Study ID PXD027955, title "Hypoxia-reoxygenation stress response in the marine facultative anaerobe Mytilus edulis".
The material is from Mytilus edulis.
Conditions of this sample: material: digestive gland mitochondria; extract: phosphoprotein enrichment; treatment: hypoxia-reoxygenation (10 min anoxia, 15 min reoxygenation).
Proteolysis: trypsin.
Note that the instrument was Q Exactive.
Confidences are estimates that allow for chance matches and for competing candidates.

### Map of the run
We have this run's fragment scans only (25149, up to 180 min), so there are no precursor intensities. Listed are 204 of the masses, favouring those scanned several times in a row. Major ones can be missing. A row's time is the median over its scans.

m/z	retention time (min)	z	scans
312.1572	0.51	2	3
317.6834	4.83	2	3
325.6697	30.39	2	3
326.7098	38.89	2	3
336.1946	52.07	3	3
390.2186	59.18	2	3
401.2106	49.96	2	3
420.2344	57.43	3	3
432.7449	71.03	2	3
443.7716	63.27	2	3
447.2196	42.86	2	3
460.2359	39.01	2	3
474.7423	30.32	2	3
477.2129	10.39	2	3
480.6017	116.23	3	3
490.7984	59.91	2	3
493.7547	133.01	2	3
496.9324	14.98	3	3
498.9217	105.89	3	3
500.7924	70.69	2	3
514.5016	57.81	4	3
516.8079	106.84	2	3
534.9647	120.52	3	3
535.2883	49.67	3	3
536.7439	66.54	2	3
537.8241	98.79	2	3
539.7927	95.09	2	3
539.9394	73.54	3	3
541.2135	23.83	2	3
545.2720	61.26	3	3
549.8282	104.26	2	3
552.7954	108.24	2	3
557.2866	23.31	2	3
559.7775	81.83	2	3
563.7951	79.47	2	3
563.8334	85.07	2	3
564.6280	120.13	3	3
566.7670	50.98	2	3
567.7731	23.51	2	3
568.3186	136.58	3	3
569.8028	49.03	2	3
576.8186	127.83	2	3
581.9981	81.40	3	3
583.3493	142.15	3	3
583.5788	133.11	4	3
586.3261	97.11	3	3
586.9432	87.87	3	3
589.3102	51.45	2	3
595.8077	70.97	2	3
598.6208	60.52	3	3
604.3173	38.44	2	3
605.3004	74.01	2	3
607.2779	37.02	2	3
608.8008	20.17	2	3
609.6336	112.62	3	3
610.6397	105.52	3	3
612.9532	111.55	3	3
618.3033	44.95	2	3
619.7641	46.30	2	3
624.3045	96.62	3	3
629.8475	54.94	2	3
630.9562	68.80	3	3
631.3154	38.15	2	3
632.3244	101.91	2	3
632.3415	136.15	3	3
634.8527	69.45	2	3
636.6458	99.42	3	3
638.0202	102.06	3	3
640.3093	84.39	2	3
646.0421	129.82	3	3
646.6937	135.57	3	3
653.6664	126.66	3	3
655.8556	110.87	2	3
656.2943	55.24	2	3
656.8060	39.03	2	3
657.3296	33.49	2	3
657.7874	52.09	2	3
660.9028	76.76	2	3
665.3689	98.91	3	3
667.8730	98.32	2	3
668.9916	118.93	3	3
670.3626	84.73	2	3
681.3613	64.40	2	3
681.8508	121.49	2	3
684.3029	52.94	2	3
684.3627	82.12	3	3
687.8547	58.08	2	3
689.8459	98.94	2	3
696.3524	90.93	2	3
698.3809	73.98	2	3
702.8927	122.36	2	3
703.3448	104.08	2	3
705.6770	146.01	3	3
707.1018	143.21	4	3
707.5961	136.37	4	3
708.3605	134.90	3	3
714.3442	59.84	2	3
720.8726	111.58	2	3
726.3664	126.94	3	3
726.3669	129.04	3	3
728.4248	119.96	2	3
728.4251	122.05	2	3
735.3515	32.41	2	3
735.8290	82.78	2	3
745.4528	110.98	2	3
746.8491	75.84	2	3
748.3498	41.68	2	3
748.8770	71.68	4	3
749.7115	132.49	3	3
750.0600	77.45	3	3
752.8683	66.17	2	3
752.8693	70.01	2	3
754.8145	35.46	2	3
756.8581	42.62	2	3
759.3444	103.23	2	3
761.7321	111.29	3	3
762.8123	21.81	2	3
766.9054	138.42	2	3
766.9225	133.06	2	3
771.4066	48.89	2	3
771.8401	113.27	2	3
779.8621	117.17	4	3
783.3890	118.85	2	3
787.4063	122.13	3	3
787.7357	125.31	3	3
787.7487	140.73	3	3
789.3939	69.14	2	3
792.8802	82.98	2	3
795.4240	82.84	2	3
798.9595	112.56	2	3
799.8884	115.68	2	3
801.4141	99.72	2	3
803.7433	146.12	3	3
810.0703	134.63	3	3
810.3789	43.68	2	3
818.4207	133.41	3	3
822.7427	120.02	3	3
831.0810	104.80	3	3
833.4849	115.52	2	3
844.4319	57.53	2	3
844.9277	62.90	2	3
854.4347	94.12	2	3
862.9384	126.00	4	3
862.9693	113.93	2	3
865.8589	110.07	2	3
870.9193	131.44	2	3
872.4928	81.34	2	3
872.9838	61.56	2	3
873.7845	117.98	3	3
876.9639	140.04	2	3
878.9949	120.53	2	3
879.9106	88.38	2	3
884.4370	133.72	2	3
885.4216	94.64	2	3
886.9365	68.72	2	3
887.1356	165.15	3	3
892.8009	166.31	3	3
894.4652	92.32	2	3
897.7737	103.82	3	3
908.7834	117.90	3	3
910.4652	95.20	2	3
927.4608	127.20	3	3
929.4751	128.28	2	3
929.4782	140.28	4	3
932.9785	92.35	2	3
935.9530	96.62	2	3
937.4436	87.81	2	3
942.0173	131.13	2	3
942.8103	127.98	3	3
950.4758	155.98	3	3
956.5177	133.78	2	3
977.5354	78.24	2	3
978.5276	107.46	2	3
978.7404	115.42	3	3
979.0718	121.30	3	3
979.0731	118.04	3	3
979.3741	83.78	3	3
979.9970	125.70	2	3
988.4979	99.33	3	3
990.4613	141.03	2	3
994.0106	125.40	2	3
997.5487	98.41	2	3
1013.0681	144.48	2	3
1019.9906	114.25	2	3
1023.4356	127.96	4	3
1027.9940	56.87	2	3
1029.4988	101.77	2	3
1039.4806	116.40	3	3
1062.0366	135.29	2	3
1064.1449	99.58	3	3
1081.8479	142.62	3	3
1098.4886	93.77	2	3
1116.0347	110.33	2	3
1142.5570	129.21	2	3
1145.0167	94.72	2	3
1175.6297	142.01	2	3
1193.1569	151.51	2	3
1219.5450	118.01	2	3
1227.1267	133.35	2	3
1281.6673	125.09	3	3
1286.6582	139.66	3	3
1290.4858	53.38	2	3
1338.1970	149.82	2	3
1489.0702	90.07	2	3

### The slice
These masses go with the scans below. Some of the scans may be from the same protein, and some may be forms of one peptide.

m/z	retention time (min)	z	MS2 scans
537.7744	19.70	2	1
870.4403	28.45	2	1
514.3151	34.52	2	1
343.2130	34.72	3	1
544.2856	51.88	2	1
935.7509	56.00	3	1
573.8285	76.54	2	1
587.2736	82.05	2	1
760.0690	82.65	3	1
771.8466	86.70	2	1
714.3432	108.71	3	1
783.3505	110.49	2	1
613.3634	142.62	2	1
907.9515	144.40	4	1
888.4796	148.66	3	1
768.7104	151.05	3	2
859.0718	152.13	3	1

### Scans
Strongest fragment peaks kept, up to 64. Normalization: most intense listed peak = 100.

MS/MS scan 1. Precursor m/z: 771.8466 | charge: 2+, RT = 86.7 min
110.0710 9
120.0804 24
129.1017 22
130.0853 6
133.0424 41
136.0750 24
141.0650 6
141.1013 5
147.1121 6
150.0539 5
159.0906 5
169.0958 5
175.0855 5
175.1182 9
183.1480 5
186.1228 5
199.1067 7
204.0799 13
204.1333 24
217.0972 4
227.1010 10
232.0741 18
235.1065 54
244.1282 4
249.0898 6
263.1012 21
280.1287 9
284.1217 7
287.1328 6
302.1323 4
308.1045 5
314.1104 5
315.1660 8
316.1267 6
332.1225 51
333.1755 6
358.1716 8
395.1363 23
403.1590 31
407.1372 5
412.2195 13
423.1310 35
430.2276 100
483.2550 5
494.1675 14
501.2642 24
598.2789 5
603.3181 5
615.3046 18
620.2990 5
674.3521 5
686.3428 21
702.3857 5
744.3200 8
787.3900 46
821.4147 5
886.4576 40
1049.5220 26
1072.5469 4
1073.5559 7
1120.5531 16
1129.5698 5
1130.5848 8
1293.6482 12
ID: DFC(+57.02)AYVTANAPEGK
Estimated probability: 0.99
Peak identities:
- immonium F, 120.0804
- y1-H2O, 129.1017
- y1-NH3, 130.0853
- immonium C(cam), 133.0424
- immonium Y, 136.0750
- int(AP-CO), 141.1013
- y1, 147.1121
- int(AP), 169.0958
- y2-H2O, 186.1228
- int(PE-CO), 199.1067
- int(C(+57.02)A-CO), 204.0799
- y2, 204.1333
- int(PE), 227.1010
- int(C(+57.02)A), 232.0741
- a2, 235.1065
- b2, 263.1012
- int(PEG), 284.1217
- int(TAN), 287.1328
- int(FC(+57.02)), 308.1045
- y3-H2O, 315.1660
- y3, 333.1755
- int(TANA), 358.1716
- a3, 395.1363
- y4-H2O, 412.2195
- b3, 423.1310
- y4, 430.2276
- y5-H2O, 483.2550
- b4, 494.1675
- y5, 501.2642
- y6-NH3, 598.2789
- y6, 615.3046
- y7, 686.3428
- y8, 787.3900
- y9, 886.4576
- y10, 1049.5220
- y11, 1120.5531

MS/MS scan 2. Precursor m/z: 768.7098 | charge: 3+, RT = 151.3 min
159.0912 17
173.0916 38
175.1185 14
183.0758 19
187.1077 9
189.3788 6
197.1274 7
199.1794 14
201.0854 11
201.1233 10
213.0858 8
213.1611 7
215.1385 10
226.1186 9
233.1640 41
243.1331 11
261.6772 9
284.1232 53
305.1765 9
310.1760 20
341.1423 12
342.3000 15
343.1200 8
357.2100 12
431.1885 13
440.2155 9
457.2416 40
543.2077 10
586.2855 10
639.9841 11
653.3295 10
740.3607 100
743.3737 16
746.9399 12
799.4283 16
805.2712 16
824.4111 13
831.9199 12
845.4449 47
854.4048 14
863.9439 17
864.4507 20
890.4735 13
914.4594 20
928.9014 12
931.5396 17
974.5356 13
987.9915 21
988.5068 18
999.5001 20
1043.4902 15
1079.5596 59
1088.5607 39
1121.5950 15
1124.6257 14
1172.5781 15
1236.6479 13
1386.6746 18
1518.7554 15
ID: EAEFTELVRDFLNPGEFYK
Estimated probability: 0.99
Peak identities:
- a2, 173.0916
- b2-H2O, 183.0758
- b2, 201.0854
- int(PGE), 284.1232
- y2, 310.1760
- int(PGEF), 431.1885
- y3-NH3, 440.2155
- y3, 457.2416
- y4, 586.2855
- y6, 740.3607
- y13²⁺, 799.4283
- y7, 854.4048
- y14²⁺, 863.9439
- y14²⁺+i, 864.4507
- y15²⁺, 914.4594
- y16²⁺, 987.9915
- b10-H2O, 1172.5781

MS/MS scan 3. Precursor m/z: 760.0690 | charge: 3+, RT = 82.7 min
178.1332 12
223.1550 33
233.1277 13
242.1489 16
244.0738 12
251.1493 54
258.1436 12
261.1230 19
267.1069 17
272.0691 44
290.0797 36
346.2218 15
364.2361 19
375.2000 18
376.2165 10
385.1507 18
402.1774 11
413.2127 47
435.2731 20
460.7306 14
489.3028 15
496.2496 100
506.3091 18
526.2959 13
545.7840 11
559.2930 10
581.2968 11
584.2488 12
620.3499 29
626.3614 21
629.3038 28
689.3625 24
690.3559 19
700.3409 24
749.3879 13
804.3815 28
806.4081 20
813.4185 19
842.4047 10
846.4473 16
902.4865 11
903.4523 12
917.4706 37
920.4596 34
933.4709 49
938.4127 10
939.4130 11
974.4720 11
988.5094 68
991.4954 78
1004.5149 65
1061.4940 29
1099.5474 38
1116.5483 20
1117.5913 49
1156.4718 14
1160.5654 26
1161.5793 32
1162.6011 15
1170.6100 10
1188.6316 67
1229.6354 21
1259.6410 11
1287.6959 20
ID: HLIAANEGNAVALASGYHLATGK
Estimated probability: 0.99
Peak identities:
- a2, 223.1550
- int(AVA), 242.1489
- b2, 251.1493
- b3-H2O, 346.2218
- b3, 364.2361
- b7²⁺, 375.2000
- y4, 376.2165
- b4, 435.2731
- b9²⁺, 460.7306
- y5, 489.3028
- b10²⁺, 496.2496
- b5, 506.3091
- b11²⁺, 545.7840
- y11²⁺, 559.2930
- b12²⁺, 581.2968
- b6, 620.3499
- y6, 626.3614
- b7, 749.3879
- b8, 806.4081
- y8, 846.4473
- b9, 920.4596
- y9, 933.4709
- b10-NH3, 974.4720
- b10, 991.4954
- y10, 1004.5149
- y11, 1117.5913
- b12, 1161.5793
- y12-H2O, 1170.6100
- y12, 1188.6316
- y13, 1287.6959

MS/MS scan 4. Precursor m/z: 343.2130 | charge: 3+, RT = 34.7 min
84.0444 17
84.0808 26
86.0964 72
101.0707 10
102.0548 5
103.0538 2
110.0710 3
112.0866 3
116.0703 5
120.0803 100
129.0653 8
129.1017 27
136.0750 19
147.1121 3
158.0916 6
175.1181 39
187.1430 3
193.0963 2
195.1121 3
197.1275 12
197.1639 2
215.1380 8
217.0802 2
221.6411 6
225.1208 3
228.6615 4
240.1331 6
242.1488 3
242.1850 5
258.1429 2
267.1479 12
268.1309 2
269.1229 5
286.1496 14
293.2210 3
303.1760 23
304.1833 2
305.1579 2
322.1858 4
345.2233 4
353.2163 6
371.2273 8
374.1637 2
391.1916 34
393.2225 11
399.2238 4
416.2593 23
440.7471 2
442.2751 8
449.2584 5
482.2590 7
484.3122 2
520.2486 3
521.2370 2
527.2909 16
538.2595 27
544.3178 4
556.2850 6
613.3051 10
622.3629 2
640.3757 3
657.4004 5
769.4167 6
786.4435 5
ID: LKELQIQR
Estimated probability: 0.99
Peak identities:
- immonium E-H2O, 84.0444
- immonium K-NH3, 84.0808
- immonium L/I, 86.0964
- immonium Q, 101.0707
- immonium E, 102.0548
- immonium R-NH3, 112.0866
- y1-NH3, 158.0916
- y1, 175.1181
- b2, 242.1850
- y2-NH3, 286.1496
- y2, 303.1760
- b3-H2O, 353.2163
- b3, 371.2273
- y3, 416.2593
- y7-NH3²⁺, 449.2584
- b4, 484.3122
- y4-NH3, 527.2909
- y4, 544.3178
- y5-NH3, 640.3757
- y5, 657.4004
- y6-NH3, 769.4167
- y6, 786.4435

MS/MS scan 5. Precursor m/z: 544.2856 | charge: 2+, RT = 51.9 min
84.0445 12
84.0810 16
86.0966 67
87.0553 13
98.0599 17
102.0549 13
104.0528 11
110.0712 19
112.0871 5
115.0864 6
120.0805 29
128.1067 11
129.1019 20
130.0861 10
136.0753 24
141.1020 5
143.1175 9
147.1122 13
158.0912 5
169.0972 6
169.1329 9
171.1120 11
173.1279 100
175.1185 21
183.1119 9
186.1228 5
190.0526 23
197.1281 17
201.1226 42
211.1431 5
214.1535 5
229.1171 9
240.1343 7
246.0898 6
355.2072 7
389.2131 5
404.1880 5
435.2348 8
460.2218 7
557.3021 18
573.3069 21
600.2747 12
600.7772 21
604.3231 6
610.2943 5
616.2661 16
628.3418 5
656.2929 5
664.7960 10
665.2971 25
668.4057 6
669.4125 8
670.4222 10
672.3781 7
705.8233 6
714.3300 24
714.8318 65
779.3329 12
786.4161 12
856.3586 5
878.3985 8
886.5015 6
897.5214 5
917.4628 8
ID: VAMNVLNNGR
Estimated probability: 0.99
Peak identities:
- immonium L/I, 86.0966
- immonium N, 87.0553
- immonium M, 104.0528
- immonium R-NH3, 112.0871
- a2, 143.1175
- y1-NH3, 158.0912
- b2, 171.1120
- y1, 175.1185
- y4, 460.2218
- y5, 573.3069
- b6, 628.3418
- y6, 672.3781
- y7, 786.4161
- y8, 917.4628

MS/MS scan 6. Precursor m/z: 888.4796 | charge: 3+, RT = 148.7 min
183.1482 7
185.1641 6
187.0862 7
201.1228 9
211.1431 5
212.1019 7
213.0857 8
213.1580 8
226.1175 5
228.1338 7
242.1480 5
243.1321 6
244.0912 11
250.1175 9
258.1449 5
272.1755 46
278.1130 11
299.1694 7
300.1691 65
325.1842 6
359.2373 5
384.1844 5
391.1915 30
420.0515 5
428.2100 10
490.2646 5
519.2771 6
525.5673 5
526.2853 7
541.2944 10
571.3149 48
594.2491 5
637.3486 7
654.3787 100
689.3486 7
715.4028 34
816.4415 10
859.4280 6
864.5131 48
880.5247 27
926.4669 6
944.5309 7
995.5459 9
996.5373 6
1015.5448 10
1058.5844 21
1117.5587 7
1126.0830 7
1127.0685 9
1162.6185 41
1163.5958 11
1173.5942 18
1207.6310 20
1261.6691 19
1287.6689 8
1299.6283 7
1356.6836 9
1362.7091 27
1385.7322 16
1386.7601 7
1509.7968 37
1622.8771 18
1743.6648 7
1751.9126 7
ID: LWISNGGLAEIFTVFAQTPVKDEK
Estimated probability: 0.90
Peak identities:
- y3-H2O²⁺, 187.0862
- int(GGL), 228.1338
- int(GLA), 242.1480
- y2-H2O, 258.1449
- a2, 272.1755
- int(GGLA), 299.1694
- b2, 300.1691
- y4, 519.2771
- y6, 715.4028
- y7, 816.4415
- y9, 1015.5448
- y21-NH3²⁺, 1117.5587
- y21²⁺, 1126.0830
- y10, 1162.6185
- y11, 1261.6691
- y12, 1362.7091
- b13-NH3, 1385.7322
- y13, 1509.7968
- y14, 1622.8771
- y15, 1751.9126

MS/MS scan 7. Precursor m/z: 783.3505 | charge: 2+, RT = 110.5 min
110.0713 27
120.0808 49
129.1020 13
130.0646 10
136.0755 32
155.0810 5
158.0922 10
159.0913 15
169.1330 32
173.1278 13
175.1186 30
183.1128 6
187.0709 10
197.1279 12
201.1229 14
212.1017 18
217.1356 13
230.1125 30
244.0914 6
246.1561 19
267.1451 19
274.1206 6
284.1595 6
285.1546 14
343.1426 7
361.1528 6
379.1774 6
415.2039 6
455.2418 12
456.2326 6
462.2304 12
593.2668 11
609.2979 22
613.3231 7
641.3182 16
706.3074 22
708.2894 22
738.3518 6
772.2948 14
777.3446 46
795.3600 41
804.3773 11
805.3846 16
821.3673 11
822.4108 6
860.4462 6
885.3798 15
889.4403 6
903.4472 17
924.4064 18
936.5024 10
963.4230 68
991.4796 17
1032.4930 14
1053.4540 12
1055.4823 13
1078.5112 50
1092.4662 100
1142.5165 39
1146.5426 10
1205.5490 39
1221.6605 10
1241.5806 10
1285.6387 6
ID: AGTMIEWANC(+57.02)WAR
Estimated probability: 0.99
Peak identities:
- y1-NH3, 158.0922
- immonium W, 159.0913
- y1, 175.1186
- b3-H2O, 212.1017
- b3, 230.1125
- y2, 246.1561
- b4-H2O, 343.1426
- b4, 361.1528
- y3-NH3, 415.2039
- y5, 706.3074
- y6, 777.3446
- y7, 963.4230
- y8, 1092.4662
- y9, 1205.5490

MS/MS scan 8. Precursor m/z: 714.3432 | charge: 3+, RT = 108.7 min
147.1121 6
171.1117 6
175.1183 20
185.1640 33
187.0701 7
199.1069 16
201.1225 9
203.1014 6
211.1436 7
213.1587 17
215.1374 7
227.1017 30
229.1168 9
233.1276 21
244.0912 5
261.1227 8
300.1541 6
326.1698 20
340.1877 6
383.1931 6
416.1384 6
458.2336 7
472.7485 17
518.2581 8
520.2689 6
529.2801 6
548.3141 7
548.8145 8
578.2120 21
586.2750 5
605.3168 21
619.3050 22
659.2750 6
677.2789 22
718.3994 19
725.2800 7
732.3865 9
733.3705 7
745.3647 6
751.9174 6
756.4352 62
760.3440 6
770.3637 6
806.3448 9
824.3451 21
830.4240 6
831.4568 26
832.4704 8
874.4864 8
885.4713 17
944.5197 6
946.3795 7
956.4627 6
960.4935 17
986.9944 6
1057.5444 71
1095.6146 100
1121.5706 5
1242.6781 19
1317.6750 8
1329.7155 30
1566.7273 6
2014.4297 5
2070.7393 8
ID: VM(+15.99)SDEVFPYPEVLTNEQK
Estimated probability: 0.99
Peak identities:
- y1, 147.1121
- int(PEV), 326.1698
- y4, 518.2581
- y9-H2O²⁺, 520.2689
- y9²⁺, 529.2801
- b5, 578.2120
- y5, 619.3050
- b6-H2O, 659.2750
- b6, 677.2789
- y6, 732.3865
- b7-H2O, 806.3448
- b7, 824.3451
- y7, 831.4568
- y8, 960.4935
- y9, 1057.5444
- y11, 1317.6750

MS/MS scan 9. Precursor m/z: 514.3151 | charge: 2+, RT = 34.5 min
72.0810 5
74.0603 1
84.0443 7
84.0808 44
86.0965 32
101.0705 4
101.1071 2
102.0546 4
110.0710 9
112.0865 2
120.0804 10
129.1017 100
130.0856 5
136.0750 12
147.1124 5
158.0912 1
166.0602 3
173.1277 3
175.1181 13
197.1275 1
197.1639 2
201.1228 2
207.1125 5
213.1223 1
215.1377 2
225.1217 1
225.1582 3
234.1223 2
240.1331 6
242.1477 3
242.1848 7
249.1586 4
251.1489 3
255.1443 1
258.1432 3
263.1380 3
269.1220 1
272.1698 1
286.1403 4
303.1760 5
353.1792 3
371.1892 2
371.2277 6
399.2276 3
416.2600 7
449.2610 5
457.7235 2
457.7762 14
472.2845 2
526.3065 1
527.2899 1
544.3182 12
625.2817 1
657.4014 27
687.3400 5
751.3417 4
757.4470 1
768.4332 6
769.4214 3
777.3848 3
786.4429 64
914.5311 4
The same neutral mass as scan 4, at another charge and at about the same time. Shared peaks include scan 4's b2, b3, y1, y2, y3, y4, y5 and y6.
ID: LKELQIQR
Estimated probability: 0.99
Peak identities:
- immonium E-H2O, 84.0443
- immonium K-NH3, 84.0808
- immonium L/I, 86.0965
- immonium Q, 101.0705
- immonium K, 101.1071
- immonium E, 102.0546
- immonium R-NH3, 112.0865
- y1-NH3, 158.0912
- y1, 175.1181
- b2-NH3, 225.1582
- int(KE-H2O), 240.1331
- int(LQ), 242.1477
- b2, 242.1848
- int(KE), 258.1432
- y2, 303.1760
- int(ELQ-H2O), 353.1792
- int(ELQ), 371.1892
- b3, 371.2277
- y3, 416.2600
- y7-NH3²⁺, 449.2610
- y7²⁺, 457.7762
- y4-H2O, 526.3065
- y4-NH3, 527.2899
- y4, 544.3182
- y5, 657.4014
- y6-H2O, 768.4332
- y6-NH3, 769.4214
- y6, 786.4429
- y7, 914.5311

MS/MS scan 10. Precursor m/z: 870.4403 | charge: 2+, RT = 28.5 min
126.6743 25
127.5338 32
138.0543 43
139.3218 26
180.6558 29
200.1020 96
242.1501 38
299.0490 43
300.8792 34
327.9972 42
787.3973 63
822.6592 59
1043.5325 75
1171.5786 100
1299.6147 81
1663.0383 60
ID: AQLQQQQQNQEQIR
Estimated probability: 0.90
Peak identities:
- b2, 200.1020
- int(QL), 242.1501
- y6, 787.3973
- y8, 1043.5325
- y9, 1171.5786
- y10, 1299.6147

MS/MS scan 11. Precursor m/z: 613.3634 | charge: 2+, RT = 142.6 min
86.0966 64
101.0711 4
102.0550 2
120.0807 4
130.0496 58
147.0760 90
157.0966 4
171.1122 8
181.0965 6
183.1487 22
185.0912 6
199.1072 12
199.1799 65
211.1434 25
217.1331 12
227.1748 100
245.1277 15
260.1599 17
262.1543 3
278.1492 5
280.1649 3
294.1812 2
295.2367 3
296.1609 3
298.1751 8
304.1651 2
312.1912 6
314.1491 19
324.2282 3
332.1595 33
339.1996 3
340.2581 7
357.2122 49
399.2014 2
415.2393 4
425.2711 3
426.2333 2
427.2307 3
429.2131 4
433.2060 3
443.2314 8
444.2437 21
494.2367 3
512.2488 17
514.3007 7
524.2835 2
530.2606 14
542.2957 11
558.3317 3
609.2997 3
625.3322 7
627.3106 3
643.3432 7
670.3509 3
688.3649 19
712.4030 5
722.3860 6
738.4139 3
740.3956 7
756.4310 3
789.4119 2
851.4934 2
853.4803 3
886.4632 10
ID: ILIPTPFSPLQ
Estimated probability: 0.99
Peak identities:
- immonium L/I, 86.0966
- immonium Q, 101.0711
- immonium F, 120.0807
- y1-NH3, 130.0496
- y1, 147.0760
- int(SP-CO), 157.0966
- int(PT-CO), 171.1122
- int(PT-H2O), 181.0965
- int(IP-CO), 183.1487
- int(SP), 185.0912
- int(PT), 199.1072
- a2, 199.1799
- int(IP), 211.1434
- int(PF-CO), 217.1331
- b2, 227.1748
- int(PF), 245.1277
- y2, 260.1599
- int(PTP-H2O), 278.1492
- int(SPL-H2O), 280.1649
- int(IPT-H2O), 294.1812
- int(PTP), 296.1609
- int(SPL), 298.1751
- int(IPT), 312.1912
- int(PFS-H2O), 314.1491
- int(LIP), 324.2282
- int(PFS), 332.1595
- y3-H2O, 339.1996
- b3, 340.2581
- y3, 357.2122
- y4-H2O, 426.2333
- int(PFSP), 429.2131
- int(TPFS), 433.2060
- y4, 444.2437
- int(PTPFS), 530.2606
- int(PFSPL), 542.2957
- int(PTPFSP), 627.3106
- y6-H2O, 670.3509
- y6, 688.3649
- y7, 789.4119
- b8-H2O, 851.4934
- y8, 886.4632

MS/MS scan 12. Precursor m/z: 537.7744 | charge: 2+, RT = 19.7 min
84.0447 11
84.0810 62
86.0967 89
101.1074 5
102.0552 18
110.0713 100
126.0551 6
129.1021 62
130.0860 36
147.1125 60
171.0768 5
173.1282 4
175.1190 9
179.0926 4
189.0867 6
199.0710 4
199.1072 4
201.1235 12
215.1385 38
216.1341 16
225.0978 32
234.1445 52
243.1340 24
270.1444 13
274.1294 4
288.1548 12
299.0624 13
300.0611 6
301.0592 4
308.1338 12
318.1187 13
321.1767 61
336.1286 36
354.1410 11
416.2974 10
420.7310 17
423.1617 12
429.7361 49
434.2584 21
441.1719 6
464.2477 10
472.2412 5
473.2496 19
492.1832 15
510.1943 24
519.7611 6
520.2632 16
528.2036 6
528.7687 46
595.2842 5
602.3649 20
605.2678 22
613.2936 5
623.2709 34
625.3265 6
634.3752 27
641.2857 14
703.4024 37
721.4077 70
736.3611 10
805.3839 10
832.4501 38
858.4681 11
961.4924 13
ID: ESHSSLLSSK
Estimated probability: 0.99
Peak identities:
- immonium E-H2O, 84.0447
- immonium K-NH3, 84.0810
- immonium L/I, 86.0967
- immonium K, 101.1074
- a1, 102.0552
- immonium H, 110.0713
- y1-H2O, 129.1021
- y1-NH3, 130.0860
- y1, 147.1125
- int(SL-CO), 173.1282
- a2, 189.0867
- b2-H2O, 199.0710
- int(SL), 201.1235
- y2-H2O, 216.1341
- int(SH), 225.0978
- y2, 234.1445
- int(SSL-H2O), 270.1444
- int(SSL), 288.1548
- y3, 321.1767
- b3-H2O, 336.1286
- b3, 354.1410
- y8-H2O²⁺, 420.7310
- b4-H2O, 423.1617
- y8²⁺, 429.7361
- y4, 434.2584
- b4, 441.1719
- y9-H2O²⁺, 464.2477
- y9²⁺, 473.2496
- b5-H2O, 510.1943
- b5, 528.2036
- parent-H2O²⁺, 528.7687
- a6, 613.2936
- b6-H2O, 623.2709
- y6, 634.3752
- b6, 641.2857
- y7-H2O, 703.4024
- y7, 721.4077
- b7-H2O, 736.3611
- y8, 858.4681

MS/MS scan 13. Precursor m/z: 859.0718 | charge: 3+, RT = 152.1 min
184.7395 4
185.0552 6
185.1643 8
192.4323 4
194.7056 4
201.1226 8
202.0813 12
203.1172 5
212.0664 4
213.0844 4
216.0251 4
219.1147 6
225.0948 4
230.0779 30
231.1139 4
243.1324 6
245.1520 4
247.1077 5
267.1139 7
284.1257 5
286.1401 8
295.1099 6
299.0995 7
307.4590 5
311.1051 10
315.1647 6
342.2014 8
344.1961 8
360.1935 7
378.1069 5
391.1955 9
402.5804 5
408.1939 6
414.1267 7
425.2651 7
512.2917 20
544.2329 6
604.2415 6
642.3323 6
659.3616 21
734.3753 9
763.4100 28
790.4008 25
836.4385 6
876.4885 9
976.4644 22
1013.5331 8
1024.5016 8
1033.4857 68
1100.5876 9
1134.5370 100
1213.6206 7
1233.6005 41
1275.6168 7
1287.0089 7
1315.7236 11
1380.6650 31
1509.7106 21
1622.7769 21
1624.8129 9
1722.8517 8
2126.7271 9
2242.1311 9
ID: DNSNLYM(+15.99)VLEFVTGGEMFSHLR
Estimated probability: 0.99
Peak identities:
- int(VT), 201.1226
- a2, 202.0813
- b2-H2O, 212.0664
- b2, 230.0779
- int(LE), 243.1324
- b3-H2O, 299.0995
- int(YM(+15.99)), 311.1051
- int(SNL), 315.1647
- int(VLE), 342.2014
- int(M(+15.99)VL), 360.1935
- int(NLY), 391.1955
- b4-NH3, 414.1267
- y3, 425.2651
- y4, 512.2917
- b5, 544.2329
- y5-NH3, 642.3323
- y5, 659.3616
- y6, 790.4008
- y8, 976.4644
- y9, 1033.4857
- y10, 1134.5370
- y11, 1233.6005
- y12, 1380.6650
- y13, 1509.7106
- y14, 1622.7769

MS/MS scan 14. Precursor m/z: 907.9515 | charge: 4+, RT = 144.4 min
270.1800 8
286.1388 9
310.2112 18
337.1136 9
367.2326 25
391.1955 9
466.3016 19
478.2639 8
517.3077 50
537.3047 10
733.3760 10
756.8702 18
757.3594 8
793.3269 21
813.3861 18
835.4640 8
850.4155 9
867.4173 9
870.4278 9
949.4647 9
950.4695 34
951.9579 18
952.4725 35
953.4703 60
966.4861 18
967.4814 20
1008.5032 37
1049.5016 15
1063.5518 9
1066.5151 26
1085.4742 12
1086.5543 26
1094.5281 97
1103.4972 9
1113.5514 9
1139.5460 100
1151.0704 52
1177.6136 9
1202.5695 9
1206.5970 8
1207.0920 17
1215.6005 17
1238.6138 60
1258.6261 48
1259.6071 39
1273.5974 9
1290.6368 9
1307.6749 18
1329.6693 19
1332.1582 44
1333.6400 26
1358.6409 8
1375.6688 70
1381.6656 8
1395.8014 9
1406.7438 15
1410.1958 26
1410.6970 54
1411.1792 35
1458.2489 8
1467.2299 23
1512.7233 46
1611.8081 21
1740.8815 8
ID: GQGEEPVLGVFSQIGDLYQVHHVWGYTDLQTR
Estimated probability: 0.99
Peak identities:
- int(VLG), 270.1800
- int(IGD), 286.1388
- int(PVL), 310.2112
- int(PVLG), 367.2326
- int(YQV), 391.1955
- int(PVLGV), 466.3016
- y4, 517.3077
- y6, 733.3760
- y12²⁺, 756.8702
- b9, 867.4173
- y14²⁺, 870.4278
- b10-NH3, 949.4647
- y15²⁺, 951.9579
- y8, 953.4703
- b10, 966.4861
- b10+i, 967.4814
- y16²⁺, 1008.5032
- y28³⁺, 1086.5543
- y18²⁺, 1094.5281
- b11, 1113.5514
- y9, 1139.5460
- y19²⁺, 1151.0704
- y20-NH3²⁺, 1206.5970
- y20-NH3²⁺+i, 1207.0920
- y10, 1238.6138
- y21²⁺, 1258.6261
- b24-H2O²⁺, 1329.6693
- y22²⁺, 1332.1582
- y11-NH3, 1358.6409
- y11, 1375.6688
- y23²⁺, 1381.6656
- y24²⁺, 1410.1958
- y24²⁺+i, 1410.6970
- y12, 1512.7233
- y13, 1611.8081

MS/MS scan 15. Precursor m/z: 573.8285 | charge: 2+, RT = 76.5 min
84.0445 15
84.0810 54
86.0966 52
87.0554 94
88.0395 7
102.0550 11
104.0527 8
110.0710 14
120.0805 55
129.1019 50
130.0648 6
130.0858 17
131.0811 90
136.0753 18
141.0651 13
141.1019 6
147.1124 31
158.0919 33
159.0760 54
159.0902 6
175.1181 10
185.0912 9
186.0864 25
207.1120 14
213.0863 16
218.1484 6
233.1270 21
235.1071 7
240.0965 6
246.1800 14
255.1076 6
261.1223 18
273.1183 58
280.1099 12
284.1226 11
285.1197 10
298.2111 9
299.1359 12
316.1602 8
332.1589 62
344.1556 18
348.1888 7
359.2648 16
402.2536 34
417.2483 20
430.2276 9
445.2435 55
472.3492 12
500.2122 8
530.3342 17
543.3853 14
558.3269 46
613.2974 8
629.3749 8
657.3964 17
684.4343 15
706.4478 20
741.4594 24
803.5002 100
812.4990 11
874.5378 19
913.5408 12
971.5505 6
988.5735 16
ID: SANAPYALLVK
Estimated probability: 0.99
Peak identities:
- immonium K-NH3, 84.0810
- immonium L/I, 86.0966
- immonium N, 87.0554
- y1-H2O, 129.1019
- y1-NH3, 130.0858
- a2, 131.0811
- immonium Y, 136.0753
- b2-H2O, 141.0651
- y1, 147.1124
- int(AN-CO), 158.0919
- b2, 159.0760
- int(AN), 186.0864
- int(YA-CO), 207.1120
- int(PY-CO), 233.1270
- int(YA), 235.1071
- y2, 246.1800
- b3-H2O, 255.1076
- int(PY), 261.1223
- b3, 273.1183
- int(ALL), 298.2111
- a4, 316.1602
- int(APY), 332.1589
- b4, 344.1556
- int(YAL), 348.1888
- y3, 359.2648
- y7²⁺, 402.2536
- int(PYAL), 445.2435
- y4, 472.3492
- y5, 543.3853
- int(PYALL), 558.3269
- int(PYALLV), 657.3964
- y6, 706.4478
- y7, 803.5002
- y8, 874.5378
- y9-NH3, 971.5505
- y9, 988.5735

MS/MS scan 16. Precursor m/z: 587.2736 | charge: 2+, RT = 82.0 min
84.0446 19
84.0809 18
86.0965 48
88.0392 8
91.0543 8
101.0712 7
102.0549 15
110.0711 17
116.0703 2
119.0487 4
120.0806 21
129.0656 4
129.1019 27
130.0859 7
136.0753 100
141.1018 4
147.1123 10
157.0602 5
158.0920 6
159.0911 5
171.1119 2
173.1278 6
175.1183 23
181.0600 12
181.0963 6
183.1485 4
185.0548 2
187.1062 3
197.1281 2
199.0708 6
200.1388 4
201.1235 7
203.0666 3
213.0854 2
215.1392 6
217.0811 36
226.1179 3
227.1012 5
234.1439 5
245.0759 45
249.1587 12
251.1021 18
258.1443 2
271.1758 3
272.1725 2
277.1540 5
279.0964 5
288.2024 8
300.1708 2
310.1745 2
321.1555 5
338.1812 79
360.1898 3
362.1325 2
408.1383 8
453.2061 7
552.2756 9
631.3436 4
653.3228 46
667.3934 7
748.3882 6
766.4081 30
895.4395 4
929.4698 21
ID: DEYLTVDYR
Estimated probability: 0.99
Peak identities:
- immonium E-H2O, 84.0446
- immonium L/I, 86.0965
- a1, 88.0392
- immonium E, 102.0549
- immonium Y, 136.0753
- y1-NH3, 158.0920
- int(TV-CO), 173.1278
- y1, 175.1183
- int(LT-H2O), 197.1281
- int(TV), 201.1235
- int(LT), 215.1392
- a2, 217.0811
- b2, 245.0759
- int(YL-CO), 249.1587
- int(DY-CO), 251.1021
- int(YL), 277.1540
- int(DY), 279.0964
- y2-NH3, 321.1555
- y2, 338.1812
- b3, 408.1383
- y3, 453.2061
- y4, 552.2756
- y5, 653.3228
- y6, 766.4081
- y7, 929.4698

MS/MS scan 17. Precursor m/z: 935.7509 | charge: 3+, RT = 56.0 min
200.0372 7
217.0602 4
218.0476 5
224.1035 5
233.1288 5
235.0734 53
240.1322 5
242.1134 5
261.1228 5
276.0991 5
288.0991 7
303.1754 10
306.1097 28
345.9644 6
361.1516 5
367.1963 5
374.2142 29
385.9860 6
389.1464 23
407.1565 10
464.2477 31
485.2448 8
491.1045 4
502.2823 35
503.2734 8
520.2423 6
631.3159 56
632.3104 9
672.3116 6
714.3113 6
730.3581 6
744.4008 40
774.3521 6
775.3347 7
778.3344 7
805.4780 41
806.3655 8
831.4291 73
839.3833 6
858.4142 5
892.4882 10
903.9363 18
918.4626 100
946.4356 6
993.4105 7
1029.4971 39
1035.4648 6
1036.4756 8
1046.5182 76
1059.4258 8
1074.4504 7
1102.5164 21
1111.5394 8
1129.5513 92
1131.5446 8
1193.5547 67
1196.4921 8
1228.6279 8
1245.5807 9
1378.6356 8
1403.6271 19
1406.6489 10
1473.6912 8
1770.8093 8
ID: no peptide assigned

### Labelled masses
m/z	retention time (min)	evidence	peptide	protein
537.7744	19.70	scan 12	ESHSSLLSSK	Protein NipSnap homolog 1,Protein NipSnap homolog 2,Protein NipSnap (A0A8S3R5M2)
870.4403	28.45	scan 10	AQLQQQQQNQEQIR	cAMP-dependent protein kinase (A0A8S3Q8I4)
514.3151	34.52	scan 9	LKELQIQR	Small ribosomal subunit protein mS40 (A0A8S3VE35)
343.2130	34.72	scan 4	LKELQIQR	Small ribosomal subunit protein mS40 (A0A8S3VE35)
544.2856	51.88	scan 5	VAMNVLNNGR	Very long-chain specific acyl-CoA dehydrogenase, mitochondrial (A0A8S3T6B8)
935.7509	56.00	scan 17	unknown	-
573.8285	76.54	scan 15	SANAPYALLVK	2-hydroxyacyl-CoA lyase 2 (A0A8S3RW58)
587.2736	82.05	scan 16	DEYLTVDYR	Small ribosomal subunit protein mS40 (A0A8S3VE35)
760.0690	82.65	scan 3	HLIAANEGNAVALASGYHLATGK	2-hydroxyacyl-CoA lyase 2 (A0A8S3RW58)
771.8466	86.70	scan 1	DFC(+57.02)AYVTANAPEGK	2-hydroxyacyl-CoA lyase 2 (A0A8S3RW58)
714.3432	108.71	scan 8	VM(+15.99)SDEVFPYPEVLTNEQK	Very long-chain specific acyl-CoA dehydrogenase, mitochondrial (A0A8S3T6B8)
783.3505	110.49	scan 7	AGTMIEWANC(+57.02)WAR	Protein NipSnap homolog 1,Protein NipSnap homolog 2,Protein NipSnap (A0A8S3R5M2)
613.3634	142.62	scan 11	ILIPTPFSPLQ	Protein NipSnap homolog 1,Protein NipSnap homolog 2,Protein NipSnap (A0A8S3R5M2)
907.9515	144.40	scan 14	GQGEEPVLGVFSQIGDLYQVHHVWGYTDLQTR	Protein NipSnap homolog 1,Protein NipSnap homolog 2,Protein NipSnap (A0A8S3R5M2)
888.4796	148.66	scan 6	LWISNGGLAEIFTVFAQTPVKDEK	Very long-chain specific acyl-CoA dehydrogenase, mitochondrial (A0A8S3T6B8)
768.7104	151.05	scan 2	EAEFTELVRDFLNPGEFYK	2-hydroxyacyl-CoA lyase 2 (A0A8S3RW58)
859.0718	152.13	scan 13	DNSNLYM(+15.99)VLEFVTGGEMFSHLR	cAMP-dependent protein kinase (A0A8S3Q8I4)

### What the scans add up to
- Scans 1, 2, 3 and 15: 4 peptides of 2-hydroxyacyl-CoA lyase 2 (MEDL_24594, A0A8S3RW58). These scans cover residues 72-90, 110-146 and 236-246 of its 460 residues.
- Scans 4, 9 and 16: 2 peptides of Small ribosomal subunit protein mS40 (MEDL_67571, A0A8S3VE35). These scans cover residues 129-137 and 166-173 of its 189 residues.
- Scans 5, 6 and 8: 3 peptides of Very long-chain specific acyl-CoA dehydrogenase, mitochondrial (MEDL_37717, A0A8S3T6B8). These scans cover residues 77-94, 243-266 and 327-336 of its 649 residues.
- Scans 7, 11, 12 and 14: 4 peptides of Protein NipSnap homolog 1,Protein NipSnap homolog 2,Protein NipSnap (MEDL_18451, A0A8S3R5M2). These scans cover residues 56-65, 190-202, 208-239 and 270-280 of its 280 residues.
- Scans 10 and 13: 2 peptides of cAMP-dependent protein kinase (MEDL_6156, A0A8S3Q8I4). These scans cover residues 16-29 and 177-198 of its 415 residues.